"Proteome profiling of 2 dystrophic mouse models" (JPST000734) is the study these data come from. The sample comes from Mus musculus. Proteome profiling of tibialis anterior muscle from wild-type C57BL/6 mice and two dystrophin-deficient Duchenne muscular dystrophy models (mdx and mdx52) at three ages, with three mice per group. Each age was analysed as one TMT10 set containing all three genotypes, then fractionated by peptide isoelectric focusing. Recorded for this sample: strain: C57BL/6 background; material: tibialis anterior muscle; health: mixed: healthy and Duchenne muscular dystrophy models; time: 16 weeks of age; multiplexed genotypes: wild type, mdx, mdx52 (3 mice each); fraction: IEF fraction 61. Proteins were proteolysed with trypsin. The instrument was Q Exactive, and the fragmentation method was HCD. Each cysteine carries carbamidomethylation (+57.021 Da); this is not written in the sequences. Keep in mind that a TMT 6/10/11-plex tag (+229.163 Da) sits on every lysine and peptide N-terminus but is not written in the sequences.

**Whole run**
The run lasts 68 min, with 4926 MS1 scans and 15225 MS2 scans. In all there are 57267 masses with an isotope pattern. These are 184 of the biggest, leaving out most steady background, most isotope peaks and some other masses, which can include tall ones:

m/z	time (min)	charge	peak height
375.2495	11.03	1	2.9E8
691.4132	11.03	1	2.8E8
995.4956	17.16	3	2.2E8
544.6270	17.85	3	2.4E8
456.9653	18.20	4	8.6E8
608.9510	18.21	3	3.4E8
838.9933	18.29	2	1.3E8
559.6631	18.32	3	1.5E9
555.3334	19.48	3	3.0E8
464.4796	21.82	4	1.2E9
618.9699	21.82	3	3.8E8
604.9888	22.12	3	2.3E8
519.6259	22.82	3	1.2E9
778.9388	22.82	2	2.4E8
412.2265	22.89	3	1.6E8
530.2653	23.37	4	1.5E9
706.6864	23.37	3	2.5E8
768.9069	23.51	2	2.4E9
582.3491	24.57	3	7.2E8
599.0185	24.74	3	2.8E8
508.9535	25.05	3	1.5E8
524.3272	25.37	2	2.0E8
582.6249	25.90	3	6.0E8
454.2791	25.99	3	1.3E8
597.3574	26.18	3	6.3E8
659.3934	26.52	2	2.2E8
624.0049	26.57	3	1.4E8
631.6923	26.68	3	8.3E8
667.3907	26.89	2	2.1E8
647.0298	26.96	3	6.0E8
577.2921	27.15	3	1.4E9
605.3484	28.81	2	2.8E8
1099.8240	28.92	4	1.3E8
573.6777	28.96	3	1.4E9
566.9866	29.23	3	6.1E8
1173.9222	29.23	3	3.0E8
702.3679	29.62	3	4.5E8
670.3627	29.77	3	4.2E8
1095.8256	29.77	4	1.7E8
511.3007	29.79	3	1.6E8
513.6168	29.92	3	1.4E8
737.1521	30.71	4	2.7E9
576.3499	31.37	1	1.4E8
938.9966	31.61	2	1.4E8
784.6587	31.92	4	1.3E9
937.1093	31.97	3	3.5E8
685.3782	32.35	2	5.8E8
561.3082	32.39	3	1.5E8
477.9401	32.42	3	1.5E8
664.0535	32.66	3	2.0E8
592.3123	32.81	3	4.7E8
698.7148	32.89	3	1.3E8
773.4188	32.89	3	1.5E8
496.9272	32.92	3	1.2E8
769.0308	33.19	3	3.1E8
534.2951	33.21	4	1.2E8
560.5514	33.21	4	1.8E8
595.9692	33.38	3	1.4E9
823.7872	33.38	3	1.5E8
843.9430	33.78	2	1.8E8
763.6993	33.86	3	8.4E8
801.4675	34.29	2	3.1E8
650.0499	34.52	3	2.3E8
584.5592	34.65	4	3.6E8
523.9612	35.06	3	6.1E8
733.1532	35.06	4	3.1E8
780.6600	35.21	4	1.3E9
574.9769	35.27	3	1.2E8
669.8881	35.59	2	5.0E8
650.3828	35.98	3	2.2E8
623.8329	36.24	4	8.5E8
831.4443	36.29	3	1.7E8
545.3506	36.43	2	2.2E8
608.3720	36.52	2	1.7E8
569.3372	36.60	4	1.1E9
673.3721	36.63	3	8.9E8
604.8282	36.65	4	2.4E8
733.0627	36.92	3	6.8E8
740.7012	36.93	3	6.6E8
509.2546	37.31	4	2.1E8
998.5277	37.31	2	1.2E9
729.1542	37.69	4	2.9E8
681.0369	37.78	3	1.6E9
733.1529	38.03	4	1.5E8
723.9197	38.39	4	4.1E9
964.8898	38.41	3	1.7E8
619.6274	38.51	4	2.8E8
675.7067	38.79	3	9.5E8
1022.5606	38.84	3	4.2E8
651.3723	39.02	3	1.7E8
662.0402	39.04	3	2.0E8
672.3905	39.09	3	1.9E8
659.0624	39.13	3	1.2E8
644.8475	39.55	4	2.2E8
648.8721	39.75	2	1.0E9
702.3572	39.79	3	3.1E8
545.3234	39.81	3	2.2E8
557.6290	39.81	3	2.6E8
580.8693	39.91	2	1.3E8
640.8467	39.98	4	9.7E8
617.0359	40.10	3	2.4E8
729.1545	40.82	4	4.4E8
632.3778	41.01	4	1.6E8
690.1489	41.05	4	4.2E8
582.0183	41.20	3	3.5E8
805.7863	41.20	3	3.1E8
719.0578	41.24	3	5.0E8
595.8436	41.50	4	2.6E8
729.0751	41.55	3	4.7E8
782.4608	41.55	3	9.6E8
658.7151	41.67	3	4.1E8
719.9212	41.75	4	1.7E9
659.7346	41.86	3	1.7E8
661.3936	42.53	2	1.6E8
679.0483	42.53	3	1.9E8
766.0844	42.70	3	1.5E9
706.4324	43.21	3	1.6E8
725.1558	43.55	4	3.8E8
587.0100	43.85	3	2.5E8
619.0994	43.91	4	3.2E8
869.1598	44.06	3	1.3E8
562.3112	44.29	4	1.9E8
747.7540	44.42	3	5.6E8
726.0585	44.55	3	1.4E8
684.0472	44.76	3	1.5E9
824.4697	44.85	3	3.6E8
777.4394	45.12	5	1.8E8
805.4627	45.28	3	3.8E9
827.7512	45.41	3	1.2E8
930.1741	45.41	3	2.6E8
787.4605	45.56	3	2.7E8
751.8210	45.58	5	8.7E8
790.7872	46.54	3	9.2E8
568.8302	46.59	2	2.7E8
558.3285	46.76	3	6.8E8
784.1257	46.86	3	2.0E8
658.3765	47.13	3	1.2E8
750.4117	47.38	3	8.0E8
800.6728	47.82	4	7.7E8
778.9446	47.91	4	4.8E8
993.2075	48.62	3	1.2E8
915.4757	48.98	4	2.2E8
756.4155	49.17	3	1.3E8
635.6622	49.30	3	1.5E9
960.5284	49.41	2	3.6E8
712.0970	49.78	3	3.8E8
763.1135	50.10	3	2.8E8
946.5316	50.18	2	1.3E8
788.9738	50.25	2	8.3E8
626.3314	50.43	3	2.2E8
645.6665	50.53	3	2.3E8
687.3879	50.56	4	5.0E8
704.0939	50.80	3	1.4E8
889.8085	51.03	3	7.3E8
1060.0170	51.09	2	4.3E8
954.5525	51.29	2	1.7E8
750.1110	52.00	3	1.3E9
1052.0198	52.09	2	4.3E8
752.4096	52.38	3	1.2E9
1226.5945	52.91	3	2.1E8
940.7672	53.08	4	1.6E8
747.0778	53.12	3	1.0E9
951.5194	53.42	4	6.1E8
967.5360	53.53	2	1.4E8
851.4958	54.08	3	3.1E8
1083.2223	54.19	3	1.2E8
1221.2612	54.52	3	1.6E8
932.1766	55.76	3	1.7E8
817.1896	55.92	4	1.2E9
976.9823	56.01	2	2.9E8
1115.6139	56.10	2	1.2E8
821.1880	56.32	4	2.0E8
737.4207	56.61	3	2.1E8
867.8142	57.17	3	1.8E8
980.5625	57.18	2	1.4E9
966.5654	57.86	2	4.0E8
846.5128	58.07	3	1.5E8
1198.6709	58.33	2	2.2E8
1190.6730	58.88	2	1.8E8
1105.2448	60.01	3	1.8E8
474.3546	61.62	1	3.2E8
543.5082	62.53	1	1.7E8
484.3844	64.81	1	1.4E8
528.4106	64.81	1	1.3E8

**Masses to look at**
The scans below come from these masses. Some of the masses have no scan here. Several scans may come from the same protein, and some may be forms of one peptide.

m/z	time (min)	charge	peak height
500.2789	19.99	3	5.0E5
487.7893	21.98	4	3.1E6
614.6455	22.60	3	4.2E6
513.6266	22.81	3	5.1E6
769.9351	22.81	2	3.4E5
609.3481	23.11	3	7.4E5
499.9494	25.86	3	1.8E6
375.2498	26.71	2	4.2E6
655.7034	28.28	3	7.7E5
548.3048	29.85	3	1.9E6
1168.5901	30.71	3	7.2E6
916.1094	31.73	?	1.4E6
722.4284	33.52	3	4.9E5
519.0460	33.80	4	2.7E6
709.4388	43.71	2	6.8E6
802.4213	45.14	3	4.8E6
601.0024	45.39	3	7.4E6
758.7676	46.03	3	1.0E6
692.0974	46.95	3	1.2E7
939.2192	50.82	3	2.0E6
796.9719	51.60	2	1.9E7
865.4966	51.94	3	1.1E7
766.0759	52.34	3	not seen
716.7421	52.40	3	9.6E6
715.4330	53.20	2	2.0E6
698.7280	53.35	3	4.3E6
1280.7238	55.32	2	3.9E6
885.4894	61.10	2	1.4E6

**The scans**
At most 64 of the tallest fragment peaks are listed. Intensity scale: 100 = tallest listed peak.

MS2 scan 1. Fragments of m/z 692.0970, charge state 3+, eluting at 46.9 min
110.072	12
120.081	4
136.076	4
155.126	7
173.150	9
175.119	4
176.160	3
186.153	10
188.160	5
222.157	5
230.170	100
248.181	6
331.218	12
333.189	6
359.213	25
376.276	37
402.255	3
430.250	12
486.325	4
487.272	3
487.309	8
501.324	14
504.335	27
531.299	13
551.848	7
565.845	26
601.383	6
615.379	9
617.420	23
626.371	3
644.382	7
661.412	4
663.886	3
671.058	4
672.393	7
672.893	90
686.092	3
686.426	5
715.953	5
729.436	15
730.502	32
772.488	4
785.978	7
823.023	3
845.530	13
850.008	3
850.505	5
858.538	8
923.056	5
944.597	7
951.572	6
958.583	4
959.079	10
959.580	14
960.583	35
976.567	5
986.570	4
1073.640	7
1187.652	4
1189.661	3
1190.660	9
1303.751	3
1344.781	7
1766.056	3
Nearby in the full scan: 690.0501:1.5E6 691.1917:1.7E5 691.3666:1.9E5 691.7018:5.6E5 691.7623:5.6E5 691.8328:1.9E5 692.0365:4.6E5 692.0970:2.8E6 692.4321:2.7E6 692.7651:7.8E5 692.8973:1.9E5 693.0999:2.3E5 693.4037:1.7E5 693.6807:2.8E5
Annotated peaks:
y1: 376.28
y2: 504.34
y3: 617.42
y4: 730.50
y5: 845.53
y6: 944.60
y7: 1073.64
y8++: 715.95
y10++: 823.02
y11++: 858.54
b1: 359.21
b2: 430.25
b3: 531.30
b4: 644.38
b5++: 501.32
b6++: 565.85
b7++: 615.38
b8: 1344.78
b8++: 672.89
b9++: 729.44
b10++: 785.98
b11++: 850.01
y2-H2O: 486.33
y2-NH3: 487.31
b4-H2O: 626.37
b8-H2O++: 663.89
a1: 331.22
a2: 402.26
parent-H2O+++: 686.09
parent-NH3+++: 686.43
whole tag: 230.17
b11++ iso1: 850.51
Best match: EATLKEVDILQK - 99%

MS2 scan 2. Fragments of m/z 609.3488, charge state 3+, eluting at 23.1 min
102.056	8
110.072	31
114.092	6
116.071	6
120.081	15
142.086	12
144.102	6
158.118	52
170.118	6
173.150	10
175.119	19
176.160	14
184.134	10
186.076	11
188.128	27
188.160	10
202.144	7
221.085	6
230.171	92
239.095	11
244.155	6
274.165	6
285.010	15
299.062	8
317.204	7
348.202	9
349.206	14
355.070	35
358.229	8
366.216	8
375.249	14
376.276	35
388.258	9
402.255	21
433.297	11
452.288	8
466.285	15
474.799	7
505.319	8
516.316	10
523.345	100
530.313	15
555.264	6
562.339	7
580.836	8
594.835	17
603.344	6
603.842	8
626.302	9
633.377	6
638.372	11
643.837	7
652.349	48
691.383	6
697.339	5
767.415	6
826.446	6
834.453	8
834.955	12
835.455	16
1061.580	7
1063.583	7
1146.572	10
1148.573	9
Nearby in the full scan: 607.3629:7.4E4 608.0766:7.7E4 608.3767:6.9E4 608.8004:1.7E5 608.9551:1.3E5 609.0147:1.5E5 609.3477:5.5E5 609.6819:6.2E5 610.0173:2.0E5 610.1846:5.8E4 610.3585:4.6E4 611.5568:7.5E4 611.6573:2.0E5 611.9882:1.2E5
Annotated peaks:
y1: 376.28
y2: 523.35
y3: 638.37
y4: 767.42
b1: 317.20
b3++: 402.26
b4++: 466.29
b5++: 530.31
b6++: 594.84
b7++: 652.35
b7-NH3++: 643.84
parent-H2O+++: 603.34
immonium E: 102.06
immonium F: 120.08
whole tag: 230.17
Best match: SKEQQEDFK - 99%

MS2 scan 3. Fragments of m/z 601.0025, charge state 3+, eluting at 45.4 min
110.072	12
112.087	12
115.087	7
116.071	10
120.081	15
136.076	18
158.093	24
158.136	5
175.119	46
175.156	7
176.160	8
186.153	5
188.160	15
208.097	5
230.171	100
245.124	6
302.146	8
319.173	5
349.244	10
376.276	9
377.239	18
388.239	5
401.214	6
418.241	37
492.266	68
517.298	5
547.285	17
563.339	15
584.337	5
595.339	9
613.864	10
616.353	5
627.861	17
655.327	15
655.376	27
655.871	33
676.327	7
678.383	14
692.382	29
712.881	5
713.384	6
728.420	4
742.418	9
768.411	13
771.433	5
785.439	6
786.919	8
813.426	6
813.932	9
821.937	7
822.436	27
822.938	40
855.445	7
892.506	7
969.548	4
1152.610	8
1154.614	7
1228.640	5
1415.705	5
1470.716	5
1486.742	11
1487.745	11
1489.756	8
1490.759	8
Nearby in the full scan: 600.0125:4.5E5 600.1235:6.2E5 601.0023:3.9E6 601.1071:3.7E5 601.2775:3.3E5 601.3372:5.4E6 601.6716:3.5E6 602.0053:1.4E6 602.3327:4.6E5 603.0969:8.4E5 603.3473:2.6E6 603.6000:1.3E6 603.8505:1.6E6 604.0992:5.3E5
Annotated peaks:
y1: 175.12
y3: 319.17
y4: 418.24
y5: 547.29
y6: 676.33
y7++: 517.30
y9++: 655.38
y10++: 712.88
b1: 377.24
b2: 492.27
b3: 655.33
b4: 768.41
b5++: 563.34
b6++: 627.86
b7++: 692.38
y1-NH3: 158.09
y2-NH3: 245.12
y3-NH3: 302.15
y4-NH3: 401.21
a1: 349.24
KEE internal: 616.35
immonium R-NH3: 112.09
immonium F: 120.08
immonium Y: 136.08
whole tag: 230.17
y9++ iso1: 655.87
y10++ iso1: 713.38
Best match: FDYLKEEVGSR - 99%

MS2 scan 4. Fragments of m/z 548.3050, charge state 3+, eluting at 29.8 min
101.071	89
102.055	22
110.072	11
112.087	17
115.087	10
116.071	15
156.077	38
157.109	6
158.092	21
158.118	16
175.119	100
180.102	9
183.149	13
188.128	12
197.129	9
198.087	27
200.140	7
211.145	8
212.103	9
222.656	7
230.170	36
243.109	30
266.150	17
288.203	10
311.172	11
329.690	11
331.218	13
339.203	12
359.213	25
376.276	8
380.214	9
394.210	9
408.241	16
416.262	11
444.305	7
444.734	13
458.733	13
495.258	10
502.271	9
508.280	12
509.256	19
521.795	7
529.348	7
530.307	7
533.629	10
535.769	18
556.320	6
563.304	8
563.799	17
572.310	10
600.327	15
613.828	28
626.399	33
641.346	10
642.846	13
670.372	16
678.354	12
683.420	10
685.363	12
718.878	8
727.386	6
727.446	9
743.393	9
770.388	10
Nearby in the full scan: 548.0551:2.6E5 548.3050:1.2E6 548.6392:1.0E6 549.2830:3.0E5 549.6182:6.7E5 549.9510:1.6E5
Annotated peaks:
y1: 175.12
y2: 288.20
y3: 416.26
y4: 529.35
y5: 626.40
y6: 727.45
y10++: 642.85
b1: 359.21
b2: 502.27
b3++: 329.69
b4++: 394.21
b5++: 458.73
b6++: 509.26
b9++: 678.35
y1-H2O: 157.11
y1-NH3: 158.09
b3-NH3: 641.35
b4-NH3: 770.39
a1: 331.22
PIQ internal: 339.20
immonium Q: 101.07
immonium E: 102.06
immonium R-NH3: 112.09
whole tag: 230.17
Best match: EE(me)REETPIQLR - 85% or anything else - 15%

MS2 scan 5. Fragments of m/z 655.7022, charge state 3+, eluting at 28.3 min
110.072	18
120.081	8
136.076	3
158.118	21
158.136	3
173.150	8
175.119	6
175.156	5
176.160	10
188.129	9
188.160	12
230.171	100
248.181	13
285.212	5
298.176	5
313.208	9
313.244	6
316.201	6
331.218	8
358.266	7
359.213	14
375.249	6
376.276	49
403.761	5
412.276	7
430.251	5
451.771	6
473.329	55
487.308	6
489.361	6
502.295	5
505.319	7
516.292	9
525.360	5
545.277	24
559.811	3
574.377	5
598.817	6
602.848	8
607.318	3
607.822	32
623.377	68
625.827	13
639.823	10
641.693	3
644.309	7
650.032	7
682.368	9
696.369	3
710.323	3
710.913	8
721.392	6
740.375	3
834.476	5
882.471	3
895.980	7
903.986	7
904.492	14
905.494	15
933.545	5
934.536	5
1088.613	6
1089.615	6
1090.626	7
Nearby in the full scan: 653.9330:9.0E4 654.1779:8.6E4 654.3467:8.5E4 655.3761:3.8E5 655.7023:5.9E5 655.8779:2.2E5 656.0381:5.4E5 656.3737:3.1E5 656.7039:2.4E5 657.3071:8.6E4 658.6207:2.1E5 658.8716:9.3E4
Annotated peaks:
y1: 376.28
y2: 473.33
y3: 574.38
y8++: 710.91
b1: 359.21
b2: 430.25
b3: 545.28
b4++: 451.77
b5++: 516.29
b6++: 559.81
b7++: 639.82
b8++: 696.37
y1-H2O: 358.27
a1: 331.22
parent-NH3+++: 650.03
whole tag: 230.17
Best match: EADKESCLTPK - 99%

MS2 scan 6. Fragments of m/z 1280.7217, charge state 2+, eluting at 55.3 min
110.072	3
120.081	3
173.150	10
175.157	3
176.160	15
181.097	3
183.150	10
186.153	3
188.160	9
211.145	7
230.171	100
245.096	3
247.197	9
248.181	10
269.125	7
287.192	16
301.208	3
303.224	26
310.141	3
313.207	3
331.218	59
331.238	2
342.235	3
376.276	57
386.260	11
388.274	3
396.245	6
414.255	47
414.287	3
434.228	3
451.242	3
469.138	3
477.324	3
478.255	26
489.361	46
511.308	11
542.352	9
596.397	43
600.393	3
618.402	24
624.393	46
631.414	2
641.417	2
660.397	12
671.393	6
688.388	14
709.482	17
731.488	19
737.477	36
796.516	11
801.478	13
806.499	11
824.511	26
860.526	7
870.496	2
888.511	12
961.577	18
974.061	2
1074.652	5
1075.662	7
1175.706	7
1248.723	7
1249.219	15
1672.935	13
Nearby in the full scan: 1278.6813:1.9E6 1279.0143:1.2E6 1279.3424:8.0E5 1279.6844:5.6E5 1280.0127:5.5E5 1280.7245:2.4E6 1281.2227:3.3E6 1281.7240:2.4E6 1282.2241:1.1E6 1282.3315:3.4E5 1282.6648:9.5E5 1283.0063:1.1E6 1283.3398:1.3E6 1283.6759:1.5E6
Annotated peaks:
y1: 376.28
y2: 489.36
y3: 618.40
y4: 731.49
y5: 860.53
y6: 961.58
y7: 1074.65
y8: 1175.71
y13: 1672.94
b1: 331.22
b2: 478.26
b4: 688.39
b5: 801.48
b6: 888.51
y3-H2O: 600.39
b2-CH4SO: 414.26
b3-CH4SO: 511.31
b4-CH4SO: 624.39
b5-CH4SO: 737.48
b6-CH4SO: 824.51
b6-H2O: 870.50
a1: 303.22
a4: 660.40
parent-CH4SO++: 1248.72
PGN internal: 269.13
whole tag: 230.17
parent-CH4SO++ iso1: 1249.22
Best match: TM(ox)PILSPGNTQTLTELELK - 99%

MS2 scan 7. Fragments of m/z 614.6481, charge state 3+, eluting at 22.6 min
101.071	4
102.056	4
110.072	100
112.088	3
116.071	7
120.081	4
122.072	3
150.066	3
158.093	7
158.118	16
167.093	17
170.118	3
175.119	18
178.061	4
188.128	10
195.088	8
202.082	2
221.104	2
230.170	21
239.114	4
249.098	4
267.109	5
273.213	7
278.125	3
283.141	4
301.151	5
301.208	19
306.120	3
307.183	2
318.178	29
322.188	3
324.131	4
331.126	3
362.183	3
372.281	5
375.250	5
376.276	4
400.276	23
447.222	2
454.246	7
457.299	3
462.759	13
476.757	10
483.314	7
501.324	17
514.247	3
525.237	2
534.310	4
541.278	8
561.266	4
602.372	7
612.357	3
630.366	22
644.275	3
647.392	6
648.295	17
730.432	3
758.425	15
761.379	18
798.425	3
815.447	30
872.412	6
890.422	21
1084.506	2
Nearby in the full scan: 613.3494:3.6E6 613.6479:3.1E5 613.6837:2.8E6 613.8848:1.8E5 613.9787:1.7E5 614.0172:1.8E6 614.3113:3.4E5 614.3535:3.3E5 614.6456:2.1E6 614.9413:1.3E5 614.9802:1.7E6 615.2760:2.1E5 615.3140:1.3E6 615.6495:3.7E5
Annotated peaks:
y1: 175.12
y2: 318.18
y3: 447.22
y4: 561.27
y5: 648.30
y6: 761.38
y7: 890.42
y8++: 514.25
y9: 1084.51
b1: 301.21
b2: 400.28
b3: 501.32
b4: 630.37
b5: 758.43
b6: 815.45
b7++: 476.76
b8++: 541.28
y1-NH3: 158.09
y2-NH3: 301.15
y7-H2O: 872.41
b3-H2O: 483.31
b4-H2O: 612.36
b6-NH3: 798.43
a1: 273.21
a2: 372.28
a4: 602.37
a5: 730.43
GH-CO internal: 167.09
GH internal: 195.09
SN internal: 202.08
HE-CO internal: 239.11
HE-H2O internal: 249.10
HE internal: 267.11
GHE-H2O internal: 306.12
GHE internal: 324.13
SNE internal: 331.13
immonium Q: 101.07
immonium E: 102.06
immonium H: 110.07
immonium R-NH3: 112.09
whole tag: 230.17
Best match: AVTEQGHELSNEE(me)R - 90%

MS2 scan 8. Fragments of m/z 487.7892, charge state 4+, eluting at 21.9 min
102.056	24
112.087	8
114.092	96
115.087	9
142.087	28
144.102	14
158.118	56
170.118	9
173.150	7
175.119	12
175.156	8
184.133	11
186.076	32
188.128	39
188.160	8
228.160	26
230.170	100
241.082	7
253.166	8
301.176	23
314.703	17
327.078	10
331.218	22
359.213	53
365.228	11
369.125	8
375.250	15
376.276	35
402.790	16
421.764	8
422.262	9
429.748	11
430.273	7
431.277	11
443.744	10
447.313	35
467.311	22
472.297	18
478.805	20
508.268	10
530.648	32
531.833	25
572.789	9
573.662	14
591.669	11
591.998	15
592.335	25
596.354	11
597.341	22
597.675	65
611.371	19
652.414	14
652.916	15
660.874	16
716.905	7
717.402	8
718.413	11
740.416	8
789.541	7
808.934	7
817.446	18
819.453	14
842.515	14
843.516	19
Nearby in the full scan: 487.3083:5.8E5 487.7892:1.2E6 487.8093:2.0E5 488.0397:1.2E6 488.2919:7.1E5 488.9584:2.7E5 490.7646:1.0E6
Annotated peaks:
y1: 376.28
y2: 447.31
y3++: 402.79
y4++: 467.31
y5++: 531.83
y6++: 596.35
y7++: 660.87
y9+++: 530.65
b1: 359.21
b2: 472.30
b3++: 314.70
b5++: 443.74
b6++: 508.27
b7++: 572.79
b3-NH3: 611.37
b4-NH3: 740.42
a1: 331.22
immonium E: 102.06
immonium R-NH3: 112.09
whole tag: 230.17
Best match: ELREEEEKAK - 99%

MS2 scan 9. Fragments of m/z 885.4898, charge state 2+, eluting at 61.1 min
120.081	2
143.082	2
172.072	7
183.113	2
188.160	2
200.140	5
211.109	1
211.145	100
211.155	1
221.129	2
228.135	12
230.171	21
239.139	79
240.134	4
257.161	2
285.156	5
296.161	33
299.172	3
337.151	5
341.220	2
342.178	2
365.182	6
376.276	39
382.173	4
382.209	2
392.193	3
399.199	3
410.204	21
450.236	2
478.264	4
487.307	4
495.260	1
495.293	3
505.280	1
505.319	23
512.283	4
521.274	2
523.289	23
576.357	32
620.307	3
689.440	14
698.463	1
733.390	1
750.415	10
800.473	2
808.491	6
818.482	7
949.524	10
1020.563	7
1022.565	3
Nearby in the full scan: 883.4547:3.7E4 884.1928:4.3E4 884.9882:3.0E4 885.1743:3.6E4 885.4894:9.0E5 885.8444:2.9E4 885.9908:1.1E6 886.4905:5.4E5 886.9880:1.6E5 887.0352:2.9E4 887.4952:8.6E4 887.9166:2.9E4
Annotated peaks: none
Best match: no reliable match

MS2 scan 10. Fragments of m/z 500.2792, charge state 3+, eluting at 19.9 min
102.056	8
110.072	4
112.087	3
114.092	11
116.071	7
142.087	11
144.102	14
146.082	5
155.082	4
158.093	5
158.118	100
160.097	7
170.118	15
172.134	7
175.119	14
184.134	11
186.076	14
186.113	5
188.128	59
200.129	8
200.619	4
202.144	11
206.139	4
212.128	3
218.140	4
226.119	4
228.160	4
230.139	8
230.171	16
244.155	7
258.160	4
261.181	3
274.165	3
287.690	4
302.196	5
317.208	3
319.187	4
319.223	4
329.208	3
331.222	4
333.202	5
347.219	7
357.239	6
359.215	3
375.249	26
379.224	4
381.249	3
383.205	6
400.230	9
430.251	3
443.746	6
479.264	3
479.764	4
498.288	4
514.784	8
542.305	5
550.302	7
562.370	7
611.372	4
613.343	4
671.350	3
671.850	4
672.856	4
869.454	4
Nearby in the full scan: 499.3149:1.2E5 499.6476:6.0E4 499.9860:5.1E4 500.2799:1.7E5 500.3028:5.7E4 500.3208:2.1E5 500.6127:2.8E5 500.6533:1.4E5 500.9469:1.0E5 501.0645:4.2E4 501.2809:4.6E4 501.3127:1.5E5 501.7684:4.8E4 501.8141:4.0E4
Annotated peaks:
y1: 175.12
y4: 400.23
y4++: 200.62
y6: 542.31
y7: 613.34
b1: 359.22
b2++: 258.16
b4++: 379.22
b5++: 443.75
b6++: 479.26
b7++: 514.78
b8++: 550.30
y1-NH3: 158.09
y4-NH3: 383.21
b2-NH3: 498.29
b3-NH3: 611.37
b5-NH3: 869.45
a1: 331.22
immonium E: 102.06
immonium R-NH3: 112.09
whole tag: 230.17
Best match: ERLEEAAAPGAR - 99%

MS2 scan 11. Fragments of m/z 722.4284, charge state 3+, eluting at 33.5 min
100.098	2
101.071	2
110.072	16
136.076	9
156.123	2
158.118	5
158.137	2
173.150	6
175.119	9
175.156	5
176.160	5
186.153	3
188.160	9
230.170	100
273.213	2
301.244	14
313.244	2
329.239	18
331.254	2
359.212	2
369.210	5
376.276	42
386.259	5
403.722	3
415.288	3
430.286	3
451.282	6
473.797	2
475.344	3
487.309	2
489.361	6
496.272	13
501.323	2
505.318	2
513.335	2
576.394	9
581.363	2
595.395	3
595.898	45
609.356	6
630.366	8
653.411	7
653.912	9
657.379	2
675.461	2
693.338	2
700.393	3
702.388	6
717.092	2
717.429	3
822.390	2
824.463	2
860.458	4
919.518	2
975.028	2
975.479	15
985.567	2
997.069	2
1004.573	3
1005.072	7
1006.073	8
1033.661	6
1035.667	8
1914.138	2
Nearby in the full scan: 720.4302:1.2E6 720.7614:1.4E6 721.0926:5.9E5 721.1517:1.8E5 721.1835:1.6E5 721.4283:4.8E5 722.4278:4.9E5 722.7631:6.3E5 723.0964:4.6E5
Annotated peaks:
y1: 376.28
y2: 475.34
y3: 576.39
y4: 675.46
y7++: 595.90
y8++: 653.41
b1: 329.24
b2: 430.29
b3: 501.32
b4: 630.37
b6: 860.46
b7: 975.48
y11-NH3++: 824.46
a1: 301.24
whole tag: 230.17
y8++ iso1: 653.91
Best match: VTAETEN(deam)GKTVTVK - 90%

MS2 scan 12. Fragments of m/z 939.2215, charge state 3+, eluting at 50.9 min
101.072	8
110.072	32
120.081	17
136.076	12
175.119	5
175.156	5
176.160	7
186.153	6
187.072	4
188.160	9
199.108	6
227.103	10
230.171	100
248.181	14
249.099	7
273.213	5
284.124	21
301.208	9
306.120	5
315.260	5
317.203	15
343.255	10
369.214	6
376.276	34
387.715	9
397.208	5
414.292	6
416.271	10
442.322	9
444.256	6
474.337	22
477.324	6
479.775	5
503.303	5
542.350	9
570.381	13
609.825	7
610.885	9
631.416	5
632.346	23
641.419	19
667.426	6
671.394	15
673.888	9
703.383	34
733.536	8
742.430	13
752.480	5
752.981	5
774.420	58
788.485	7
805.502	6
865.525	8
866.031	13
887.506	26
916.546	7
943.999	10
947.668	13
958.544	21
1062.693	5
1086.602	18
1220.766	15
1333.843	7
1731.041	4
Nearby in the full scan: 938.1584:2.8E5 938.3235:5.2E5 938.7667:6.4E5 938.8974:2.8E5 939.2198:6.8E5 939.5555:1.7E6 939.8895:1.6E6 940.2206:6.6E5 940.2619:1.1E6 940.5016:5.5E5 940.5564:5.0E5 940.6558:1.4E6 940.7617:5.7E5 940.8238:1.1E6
Annotated peaks:
y1: 376.28
y2: 733.54
y4: 947.67
y4++: 474.34
y5: 1062.69
y7: 1220.77
y7++: 610.89
y8: 1333.84
y8++: 667.43
y10++: 752.48
y12++: 865.53
b1: 317.20
b2: 416.27
b3: 503.30
b4: 632.35
b5: 703.38
b6: 774.42
b7: 887.51
b8: 958.54
b9: 1086.60
EG internal: 187.07
PE-CO internal: 199.11
PE internal: 227.10
PEG internal: 284.12
PEGL internal: 397.21
immonium Q: 101.07
whole tag: 230.17
y10++ iso1: 752.98
y12++ iso1: 866.03
Best match: SVSEAALAQPEGLLGTDTLKK - 99%

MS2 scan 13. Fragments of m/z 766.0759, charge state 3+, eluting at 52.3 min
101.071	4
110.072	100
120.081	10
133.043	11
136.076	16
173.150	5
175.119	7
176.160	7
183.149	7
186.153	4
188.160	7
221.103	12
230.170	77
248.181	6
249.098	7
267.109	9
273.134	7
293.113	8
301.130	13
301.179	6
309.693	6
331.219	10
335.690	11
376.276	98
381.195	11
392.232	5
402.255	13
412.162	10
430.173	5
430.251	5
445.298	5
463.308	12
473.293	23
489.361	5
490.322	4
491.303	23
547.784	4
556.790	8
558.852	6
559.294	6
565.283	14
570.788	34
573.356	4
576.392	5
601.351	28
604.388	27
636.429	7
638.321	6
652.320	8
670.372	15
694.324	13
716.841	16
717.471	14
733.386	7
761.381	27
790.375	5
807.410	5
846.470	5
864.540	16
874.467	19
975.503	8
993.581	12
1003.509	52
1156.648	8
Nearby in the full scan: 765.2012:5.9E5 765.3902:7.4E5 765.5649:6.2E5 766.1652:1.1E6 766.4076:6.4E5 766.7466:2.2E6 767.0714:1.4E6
Annotated peaks:
y1: 376.28
y2: 491.30
y3: 604.39
y4: 717.47
y5: 864.54
y6: 993.58
y7: 1156.65
b1: 331.22
b2: 402.26
b3: 473.29
b4: 601.35
b5: 761.38
b6: 874.47
b7: 1003.51
b8++: 570.79
b9++: 652.32
b10++: 716.84
b11++: 790.38
a3: 445.30
a4: 573.36
a5: 733.39
a6: 846.47
EH-H2O internal: 249.10
EH internal: 267.11
HY-CO internal: 273.13
YE internal: 293.11
HY internal: 301.13
EHY-H2O internal: 412.16
EHY internal: 430.17
immonium Q: 101.07
immonium H: 110.07
immonium F: 120.08
immonium C(cam): 133.04
immonium Y: 136.08
whole tag: 230.17
Best match: TAAQCLEHYEFLLDK - 99%

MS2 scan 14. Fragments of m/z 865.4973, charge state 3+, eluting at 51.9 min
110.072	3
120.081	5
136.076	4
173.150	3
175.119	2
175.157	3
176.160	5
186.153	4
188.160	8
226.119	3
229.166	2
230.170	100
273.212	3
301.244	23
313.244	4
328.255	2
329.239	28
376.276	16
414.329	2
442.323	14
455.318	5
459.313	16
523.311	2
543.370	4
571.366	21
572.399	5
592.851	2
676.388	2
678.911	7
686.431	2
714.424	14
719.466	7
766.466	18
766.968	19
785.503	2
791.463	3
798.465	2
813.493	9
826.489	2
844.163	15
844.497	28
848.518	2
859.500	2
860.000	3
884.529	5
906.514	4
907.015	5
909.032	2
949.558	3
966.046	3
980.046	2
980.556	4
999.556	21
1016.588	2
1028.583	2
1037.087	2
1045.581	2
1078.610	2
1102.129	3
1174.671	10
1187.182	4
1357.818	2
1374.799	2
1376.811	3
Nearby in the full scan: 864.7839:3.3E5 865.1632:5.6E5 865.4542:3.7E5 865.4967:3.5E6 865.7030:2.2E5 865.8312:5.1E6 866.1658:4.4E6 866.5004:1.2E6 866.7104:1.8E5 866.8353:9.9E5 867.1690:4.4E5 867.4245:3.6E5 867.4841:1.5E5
Annotated peaks:
y1: 376.28
y2: 523.31
y9++: 798.47
b1: 329.24
b2: 442.32
b3: 571.37
b4: 714.42
b5: 813.49
b6: 884.53
b7: 999.56
b8++: 678.91
b10++: 791.46
b12++: 906.51
b13++: 980.05
y2-CH4SO: 459.31
y3-CH4SO: 572.40
y4-CH4SO: 719.47
y6-CH4SO: 949.56
y8-CH4SO: 1174.67
y9-CH4SO++: 766.47
a1: 301.24
a2: 414.33
a3: 543.37
a4: 686.43
a5: 785.50
parent-CH4SO+++: 844.16
parent-H2O+++: 859.50
immonium F: 120.08
whole tag: 230.17
y9-CH4SO++ iso1: 766.97
parent-CH4SO+++ iso1: 844.50
b12++ iso1: 907.02
b13++ iso1: 980.56
Best match: VLEE(me)VADKPQTEFLM(ox)K - 90%

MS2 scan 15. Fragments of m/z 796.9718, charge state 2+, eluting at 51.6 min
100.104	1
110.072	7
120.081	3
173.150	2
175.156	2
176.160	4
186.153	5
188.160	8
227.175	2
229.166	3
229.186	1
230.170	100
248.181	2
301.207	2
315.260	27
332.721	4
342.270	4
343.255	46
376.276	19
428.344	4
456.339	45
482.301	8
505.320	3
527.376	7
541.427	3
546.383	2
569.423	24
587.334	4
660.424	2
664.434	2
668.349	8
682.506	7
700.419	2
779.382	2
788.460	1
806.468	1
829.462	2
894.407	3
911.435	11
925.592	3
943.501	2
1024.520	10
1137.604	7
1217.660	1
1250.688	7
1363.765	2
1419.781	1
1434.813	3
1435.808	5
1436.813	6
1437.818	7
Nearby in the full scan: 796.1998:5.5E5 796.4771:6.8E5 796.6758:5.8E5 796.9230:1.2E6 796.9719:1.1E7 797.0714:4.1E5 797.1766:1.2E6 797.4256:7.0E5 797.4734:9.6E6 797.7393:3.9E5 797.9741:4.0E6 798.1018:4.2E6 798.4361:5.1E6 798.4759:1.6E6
Annotated peaks:
y1: 376.28
y2: 505.32
y3: 668.35
y5: 911.44
y6: 1024.52
y7: 1137.60
y8: 1250.69
b1: 343.26
b2: 456.34
b3: 569.42
b4: 682.51
b6: 925.59
b8: 1217.66
y4-H2O: 779.38
y5-NH3: 894.41
a1: 315.26
a2: 428.34
a3: 541.43
parent-NH3++: 788.46
LL internal: 227.18
whole tag: 230.17
Best match: ILLLNEM(diox)EK - 90%

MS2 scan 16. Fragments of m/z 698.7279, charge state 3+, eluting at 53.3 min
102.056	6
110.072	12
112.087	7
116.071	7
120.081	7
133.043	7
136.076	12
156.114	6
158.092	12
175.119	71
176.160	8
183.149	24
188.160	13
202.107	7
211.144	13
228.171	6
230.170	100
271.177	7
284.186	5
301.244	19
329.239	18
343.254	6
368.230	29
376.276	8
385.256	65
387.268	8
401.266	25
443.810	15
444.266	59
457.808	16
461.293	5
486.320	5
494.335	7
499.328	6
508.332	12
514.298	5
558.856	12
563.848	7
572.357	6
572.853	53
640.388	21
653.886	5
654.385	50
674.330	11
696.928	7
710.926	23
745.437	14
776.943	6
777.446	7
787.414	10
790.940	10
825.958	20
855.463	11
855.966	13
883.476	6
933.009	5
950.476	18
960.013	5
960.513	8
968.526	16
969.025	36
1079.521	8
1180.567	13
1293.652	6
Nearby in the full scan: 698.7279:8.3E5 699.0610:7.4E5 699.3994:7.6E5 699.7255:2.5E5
Annotated peaks:
y1: 175.12
y3: 385.26
y4: 514.30
y5: 674.33
y6: 787.41
y7: 950.48
y8: 1079.52
y9: 1180.57
y10: 1293.65
y11++: 825.96
y12++: 883.48
b1: 329.24
b2: 444.27
b3++: 401.27
b4++: 457.81
b5++: 508.33
b6++: 572.85
b7++: 654.39
b8++: 710.93
b9++: 790.94
b10++: 855.46
y1-NH3: 158.09
y2-NH3: 271.18
y3-NH3: 368.23
b5-H2O++: 499.33
b6-H2O++: 563.85
a1: 301.24
PL-CO internal: 183.15
PL internal: 211.14
immonium E: 102.06
immonium R-NH3: 112.09
immonium C(cam): 133.04
immonium Y: 136.08
whole tag: 230.17
b10++ iso1: 855.97
Best match: VDKITEYLCEPLR - 99%

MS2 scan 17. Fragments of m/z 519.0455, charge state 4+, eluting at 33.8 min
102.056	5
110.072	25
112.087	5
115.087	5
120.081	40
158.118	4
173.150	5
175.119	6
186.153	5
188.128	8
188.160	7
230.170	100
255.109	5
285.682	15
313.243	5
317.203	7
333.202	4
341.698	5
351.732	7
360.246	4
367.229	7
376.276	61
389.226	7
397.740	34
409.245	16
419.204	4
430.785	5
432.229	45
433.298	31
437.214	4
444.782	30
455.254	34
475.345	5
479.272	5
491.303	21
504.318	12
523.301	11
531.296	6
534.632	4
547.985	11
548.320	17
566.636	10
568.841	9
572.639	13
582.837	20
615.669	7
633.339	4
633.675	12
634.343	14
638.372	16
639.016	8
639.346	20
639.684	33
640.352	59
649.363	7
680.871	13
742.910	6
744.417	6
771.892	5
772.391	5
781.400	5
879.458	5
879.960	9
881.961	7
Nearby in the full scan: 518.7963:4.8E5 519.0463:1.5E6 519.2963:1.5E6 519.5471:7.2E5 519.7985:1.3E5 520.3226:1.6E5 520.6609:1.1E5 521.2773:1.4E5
Annotated peaks:
y1: 376.28
y2: 491.30
y3: 638.37
y4++: 397.74
y5++: 455.25
y9+++: 547.99
b1: 317.20
b2: 432.23
b3: 531.30
b4++: 444.78
b6++: 582.84
b7++: 640.35
b8+++: 479.27
b10+++: 566.64
y4-NH3++: 389.23
DRF internal: 419.20
immonium E: 102.06
immonium R-NH3: 112.09
immonium F: 120.08
whole tag: 230.17
y9+++ iso1: 548.32
Best match: SDVKFEDRFDK - 99%

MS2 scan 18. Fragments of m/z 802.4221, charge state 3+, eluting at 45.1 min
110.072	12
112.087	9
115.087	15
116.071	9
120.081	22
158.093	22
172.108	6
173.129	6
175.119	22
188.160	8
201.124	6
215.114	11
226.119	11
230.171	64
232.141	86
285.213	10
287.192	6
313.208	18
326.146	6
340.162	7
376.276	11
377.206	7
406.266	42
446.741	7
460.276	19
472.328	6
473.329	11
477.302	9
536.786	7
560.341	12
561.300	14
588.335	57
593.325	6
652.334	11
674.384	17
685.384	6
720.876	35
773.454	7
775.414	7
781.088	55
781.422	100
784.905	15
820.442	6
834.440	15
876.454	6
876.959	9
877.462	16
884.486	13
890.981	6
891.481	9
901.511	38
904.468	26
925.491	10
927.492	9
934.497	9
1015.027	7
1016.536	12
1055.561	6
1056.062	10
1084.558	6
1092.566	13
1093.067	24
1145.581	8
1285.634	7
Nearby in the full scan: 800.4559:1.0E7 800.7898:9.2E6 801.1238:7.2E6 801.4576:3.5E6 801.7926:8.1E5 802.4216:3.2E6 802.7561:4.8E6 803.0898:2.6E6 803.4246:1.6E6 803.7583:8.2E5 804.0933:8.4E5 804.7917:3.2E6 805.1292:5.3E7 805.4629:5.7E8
Annotated peaks:
y1: 175.12
y2: 232.14
y5: 561.30
y6: 674.38
y7: 773.45
y8: 901.51
y9: 1016.54
y10: 1145.58
y15++: 877.46
y17++: 1015.03
b1: 377.21
b3: 652.33
y1-NH3: 158.09
y2-NH3: 215.11
y8-NH3: 884.49
b2-CH4SO: 460.28
b3-CH4SO: 588.34
b4-CH4SO: 685.38
b6-CH4SO: 927.49
parent-CH4SO+++: 781.09
PQN internal: 340.16
immonium R-NH3: 112.09
immonium F: 120.08
whole tag: 230.17
parent-CH4SO+++ iso1: 781.42
Best match: M(ox)FQPQNLREDQVLSLEGR - 99%

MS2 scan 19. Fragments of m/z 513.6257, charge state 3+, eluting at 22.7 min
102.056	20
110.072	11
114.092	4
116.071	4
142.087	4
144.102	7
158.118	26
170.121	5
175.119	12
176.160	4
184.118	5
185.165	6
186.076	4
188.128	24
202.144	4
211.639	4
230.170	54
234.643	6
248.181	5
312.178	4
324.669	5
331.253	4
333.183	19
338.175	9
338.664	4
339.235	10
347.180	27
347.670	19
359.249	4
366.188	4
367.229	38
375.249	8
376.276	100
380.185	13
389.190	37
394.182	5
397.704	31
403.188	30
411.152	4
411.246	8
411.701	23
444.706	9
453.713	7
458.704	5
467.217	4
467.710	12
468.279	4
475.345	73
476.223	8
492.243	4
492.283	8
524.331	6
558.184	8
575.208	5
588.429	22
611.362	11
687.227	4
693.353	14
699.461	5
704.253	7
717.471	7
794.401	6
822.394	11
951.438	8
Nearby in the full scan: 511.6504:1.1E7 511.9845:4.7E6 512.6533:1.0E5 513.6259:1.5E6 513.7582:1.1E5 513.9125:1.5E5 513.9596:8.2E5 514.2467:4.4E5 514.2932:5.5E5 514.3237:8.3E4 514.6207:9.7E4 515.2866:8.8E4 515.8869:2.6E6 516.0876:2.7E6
Annotated peaks:
y1: 376.28
y2: 475.35
y3: 588.43
y4: 717.47
b1: 367.23
b1++: 184.12
b2: 468.28
b2++: 234.64
b4: 693.35
b4++: 347.18
b5: 822.39
b5++: 411.70
b6: 951.44
b6++: 476.22
y1-NH3: 359.25
y4-H2O: 699.46
b4-H2O++: 338.18
b4-NH3++: 338.66
b5-NH3++: 403.19
b6-H2O++: 467.22
b6-NH3++: 467.71
a1: 339.24
a5: 794.40
immonium E: 102.06
immonium H: 110.07
whole tag: 230.17
Best match: HTD(-h2o)QEELVK - 85% or anything else - 15%

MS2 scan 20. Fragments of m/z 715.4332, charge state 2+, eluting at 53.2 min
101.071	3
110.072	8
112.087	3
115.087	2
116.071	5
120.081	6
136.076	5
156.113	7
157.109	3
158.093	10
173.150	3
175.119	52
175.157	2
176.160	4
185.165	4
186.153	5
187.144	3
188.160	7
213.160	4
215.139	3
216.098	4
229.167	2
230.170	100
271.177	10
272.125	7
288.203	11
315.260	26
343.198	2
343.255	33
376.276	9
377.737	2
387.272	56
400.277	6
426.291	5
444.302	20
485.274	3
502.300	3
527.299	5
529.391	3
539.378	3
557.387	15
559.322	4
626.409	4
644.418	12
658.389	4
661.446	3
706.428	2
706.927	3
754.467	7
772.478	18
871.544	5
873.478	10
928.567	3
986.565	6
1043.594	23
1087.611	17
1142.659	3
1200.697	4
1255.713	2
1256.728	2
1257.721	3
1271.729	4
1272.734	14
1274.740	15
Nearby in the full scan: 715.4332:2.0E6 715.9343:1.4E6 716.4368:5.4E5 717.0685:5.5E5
Annotated peaks:
y1: 175.12
y2: 288.20
y3: 387.27
y4: 502.30
y5: 559.32
y6: 658.39
y8: 873.48
y9: 986.57
y10: 1087.61
b1: 343.26
b2: 444.30
b3: 557.39
b4: 644.42
b5: 772.48
b6: 871.54
b7: 928.57
b8: 1043.59
b9: 1142.66
y1-H2O: 157.11
y1-NH3: 158.09
y2-NH3: 271.18
y4-NH3: 485.27
b2-H2O: 426.29
b3-H2O: 539.38
b4-H2O: 626.41
b5-H2O: 754.47
a1: 315.26
a3: 529.39
parent-H2O++: 706.43
VL-CO internal: 185.17
TL-CO internal: 187.14
VL internal: 213.16
TL internal: 215.14
SQ internal: 216.10
VGD internal: 272.13
immonium Q: 101.07
immonium R-NH3: 112.09
whole tag: 230.17
parent-H2O++ iso1: 706.93
Best match: ITLSQVGDVLR - 99%

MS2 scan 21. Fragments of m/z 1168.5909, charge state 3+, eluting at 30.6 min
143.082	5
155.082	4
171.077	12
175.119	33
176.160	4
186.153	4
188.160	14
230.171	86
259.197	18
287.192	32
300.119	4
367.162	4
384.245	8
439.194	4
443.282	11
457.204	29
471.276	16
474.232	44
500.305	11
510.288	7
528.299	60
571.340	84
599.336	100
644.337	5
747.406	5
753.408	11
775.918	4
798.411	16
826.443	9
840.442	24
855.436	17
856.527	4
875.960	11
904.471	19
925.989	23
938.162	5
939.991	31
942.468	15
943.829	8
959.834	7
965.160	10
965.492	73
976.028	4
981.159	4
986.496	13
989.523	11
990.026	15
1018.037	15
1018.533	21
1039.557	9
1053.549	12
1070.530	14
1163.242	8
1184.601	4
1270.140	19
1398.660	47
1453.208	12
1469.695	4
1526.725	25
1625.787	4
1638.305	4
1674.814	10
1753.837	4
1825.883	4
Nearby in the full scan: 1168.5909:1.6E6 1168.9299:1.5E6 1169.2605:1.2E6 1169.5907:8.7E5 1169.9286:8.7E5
Annotated peaks:
y1: 175.12
y4: 474.23
y6: 644.34
y8: 798.41
y9: 855.44
y10: 942.47
y12: 1070.53
y16: 1398.66
y17: 1469.70
y18: 1526.73
y19: 1625.79
y21: 1753.84
y25++: 1184.60
y27++: 1270.14
y31++: 1453.21
b1: 287.19
b2: 384.25
b3: 471.28
b4: 528.30
b5: 599.34
b7: 753.41
b9: 965.49
b12++: 747.41
b13++: 775.92
b14++: 840.44
b15++: 875.96
b16++: 904.47
b17++: 939.99
b18++: 989.52
b19++: 1018.04
b20++: 1053.55
y4-NH3: 457.20
b4-H2O: 510.29
a1: 259.20
a3: 443.28
a4: 500.31
a5: 571.34
P(ox)G-CO internal: 143.08
PG internal: 155.08
P(ox)G internal: 171.08
P(ox)GE internal: 300.12
PGPD internal: 367.16
whole tag: 230.17
b18++ iso1: 990.03
b19++ iso1: 1018.53
Best match: GPSGAPGPDGNKGEAGAVGAP(ox)GSAGASGPGGLP(ox)GER - 70% or anything else - 30%

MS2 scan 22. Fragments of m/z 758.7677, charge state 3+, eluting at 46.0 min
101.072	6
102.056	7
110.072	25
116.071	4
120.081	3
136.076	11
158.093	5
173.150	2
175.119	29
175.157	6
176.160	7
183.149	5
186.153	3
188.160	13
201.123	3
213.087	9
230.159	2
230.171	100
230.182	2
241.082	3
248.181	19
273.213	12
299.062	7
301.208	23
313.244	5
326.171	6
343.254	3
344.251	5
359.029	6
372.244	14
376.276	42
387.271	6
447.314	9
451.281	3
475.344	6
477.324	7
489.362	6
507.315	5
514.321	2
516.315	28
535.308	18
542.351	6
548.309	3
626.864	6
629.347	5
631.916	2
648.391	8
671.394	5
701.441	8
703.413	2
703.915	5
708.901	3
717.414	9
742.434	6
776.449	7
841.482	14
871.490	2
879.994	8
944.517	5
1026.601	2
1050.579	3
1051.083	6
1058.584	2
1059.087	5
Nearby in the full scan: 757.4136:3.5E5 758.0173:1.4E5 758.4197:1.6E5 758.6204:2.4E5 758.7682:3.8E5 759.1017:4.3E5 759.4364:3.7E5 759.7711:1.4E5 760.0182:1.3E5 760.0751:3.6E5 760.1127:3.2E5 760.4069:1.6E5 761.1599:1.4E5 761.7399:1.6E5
Annotated peaks:
y1: 175.12
y3: 387.27
y4: 516.32
y7: 841.48
b1: 301.21
b2: 372.24
b3: 535.31
b4: 648.39
b5: 776.45
b9++: 717.41
b12++: 879.99
b13++: 944.52
b15++: 1050.58
y1-NH3: 158.09
b9-NH3++: 708.90
b12-NH3++: 871.49
a1: 273.21
a2: 344.25
a3: 507.32
PLD internal: 326.17
immonium Q: 101.07
immonium E: 102.06
immonium Y: 136.08
whole tag: 230.17
b15++ iso1: 1051.08
Best match: AAYLQENGKPLDEVLR - 99%

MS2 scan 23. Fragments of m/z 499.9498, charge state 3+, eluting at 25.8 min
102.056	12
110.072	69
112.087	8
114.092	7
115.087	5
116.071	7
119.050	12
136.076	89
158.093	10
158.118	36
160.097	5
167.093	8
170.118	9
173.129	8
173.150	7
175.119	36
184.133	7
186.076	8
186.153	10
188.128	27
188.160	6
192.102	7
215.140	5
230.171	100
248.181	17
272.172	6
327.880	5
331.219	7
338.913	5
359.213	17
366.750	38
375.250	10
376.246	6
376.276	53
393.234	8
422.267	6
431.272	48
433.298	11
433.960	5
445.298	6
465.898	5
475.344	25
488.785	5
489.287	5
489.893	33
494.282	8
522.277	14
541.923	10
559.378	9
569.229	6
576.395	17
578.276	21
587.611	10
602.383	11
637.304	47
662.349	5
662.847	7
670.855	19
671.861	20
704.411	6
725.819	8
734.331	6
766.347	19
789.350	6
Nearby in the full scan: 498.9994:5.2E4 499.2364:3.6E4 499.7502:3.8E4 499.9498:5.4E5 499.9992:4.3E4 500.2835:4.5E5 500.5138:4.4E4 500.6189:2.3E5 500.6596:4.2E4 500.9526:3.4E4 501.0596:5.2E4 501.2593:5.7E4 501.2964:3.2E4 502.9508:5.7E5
Annotated peaks:
y1: 175.12
y4++: 366.75
y5++: 431.27
y6++: 488.79
b1: 393.23
b2: 522.28
b3: 637.30
b4: 766.35
y1-NH3: 158.09
y3-NH3: 602.38
y5-H2O++: 422.27
immonium E: 102.06
immonium R-NH3: 112.09
immonium Y: 136.08
whole tag: 230.17
y6++ iso1: 489.29
Best match: YEDEISKR - 95%

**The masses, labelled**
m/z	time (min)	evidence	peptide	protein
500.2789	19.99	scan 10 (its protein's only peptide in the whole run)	ERLEEAAAPGAR	Exoc3l2 (rests on one peptide)
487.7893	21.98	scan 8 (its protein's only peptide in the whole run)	ELREEEEKAK	Zmat2 (rests on one peptide)
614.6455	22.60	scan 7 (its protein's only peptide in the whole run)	AVTEQGHELSNEE(me)R	Ywhab (rests on one peptide)
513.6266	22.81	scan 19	HTD(-h2o)QEELVK	Col6a3
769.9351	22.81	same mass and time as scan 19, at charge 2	HTD(-h2o)QEELVK	Col6a3
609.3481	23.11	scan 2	SKEQQEDFK	Myl1
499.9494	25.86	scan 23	YEDEISKR	-
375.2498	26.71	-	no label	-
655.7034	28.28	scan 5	EADKESCLTPK	Alb
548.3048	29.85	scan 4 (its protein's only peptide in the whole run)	EE(me)REETPIQLR	Tcap (rests on one peptide)
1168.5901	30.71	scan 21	GPSGAPGPDGNKGEAGAVGAP(ox)GSAGASGPGGLP(ox)GER (uncertain)	Col1a2, if the peptide is right
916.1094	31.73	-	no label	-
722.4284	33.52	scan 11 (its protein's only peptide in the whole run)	VTAETEN(deam)GKTVTVK	Myh7 (rests on one peptide)
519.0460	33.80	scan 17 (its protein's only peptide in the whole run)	SDVKFEDRFDK	Tm9sf3 (rests on one peptide)
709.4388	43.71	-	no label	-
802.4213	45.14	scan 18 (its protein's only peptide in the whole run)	M(ox)FQPQNLREDQVLSLEGR	Pars2 (rests on one peptide)
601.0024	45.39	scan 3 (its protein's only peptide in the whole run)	FDYLKEEVGSR	Ndufaf5 (rests on one peptide)
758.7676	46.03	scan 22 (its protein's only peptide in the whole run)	AAYLQENGKPLDEVLR	Anxa1 (rests on one peptide)
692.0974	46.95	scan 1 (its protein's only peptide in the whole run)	EATLKEVDILQK	Phkg1 (rests on one peptide)
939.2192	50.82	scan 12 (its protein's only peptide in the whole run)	SVSEAALAQPEGLLGTDTLKK	Lipe (rests on one peptide)
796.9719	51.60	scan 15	ILLLNEM(diox)EK	Agl
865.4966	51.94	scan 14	VLEE(me)VADKPQTEFLM(ox)K	Trim72
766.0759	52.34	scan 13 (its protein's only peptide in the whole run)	TAAQCLEHYEFLLDK	Cdc5l (rests on one peptide)
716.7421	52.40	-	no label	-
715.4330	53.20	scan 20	ITLSQVGDVLR	Myl1
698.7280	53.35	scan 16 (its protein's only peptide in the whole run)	VDKITEYLCEPLR	Ap1b1 (or a close relative) (rests on one peptide)
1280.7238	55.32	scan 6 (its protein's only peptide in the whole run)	TM(ox)PILSPGNTQTLTELELK	Nup85 (rests on one peptide)
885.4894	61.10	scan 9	no label	-

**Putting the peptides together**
- Scans 2 and 20: 2 peptides of Myosin light chain 1/3, skeletal muscle isoform (Myl1, P05977). These scans cover residues 42-50 and 64-74 of its 188 residues.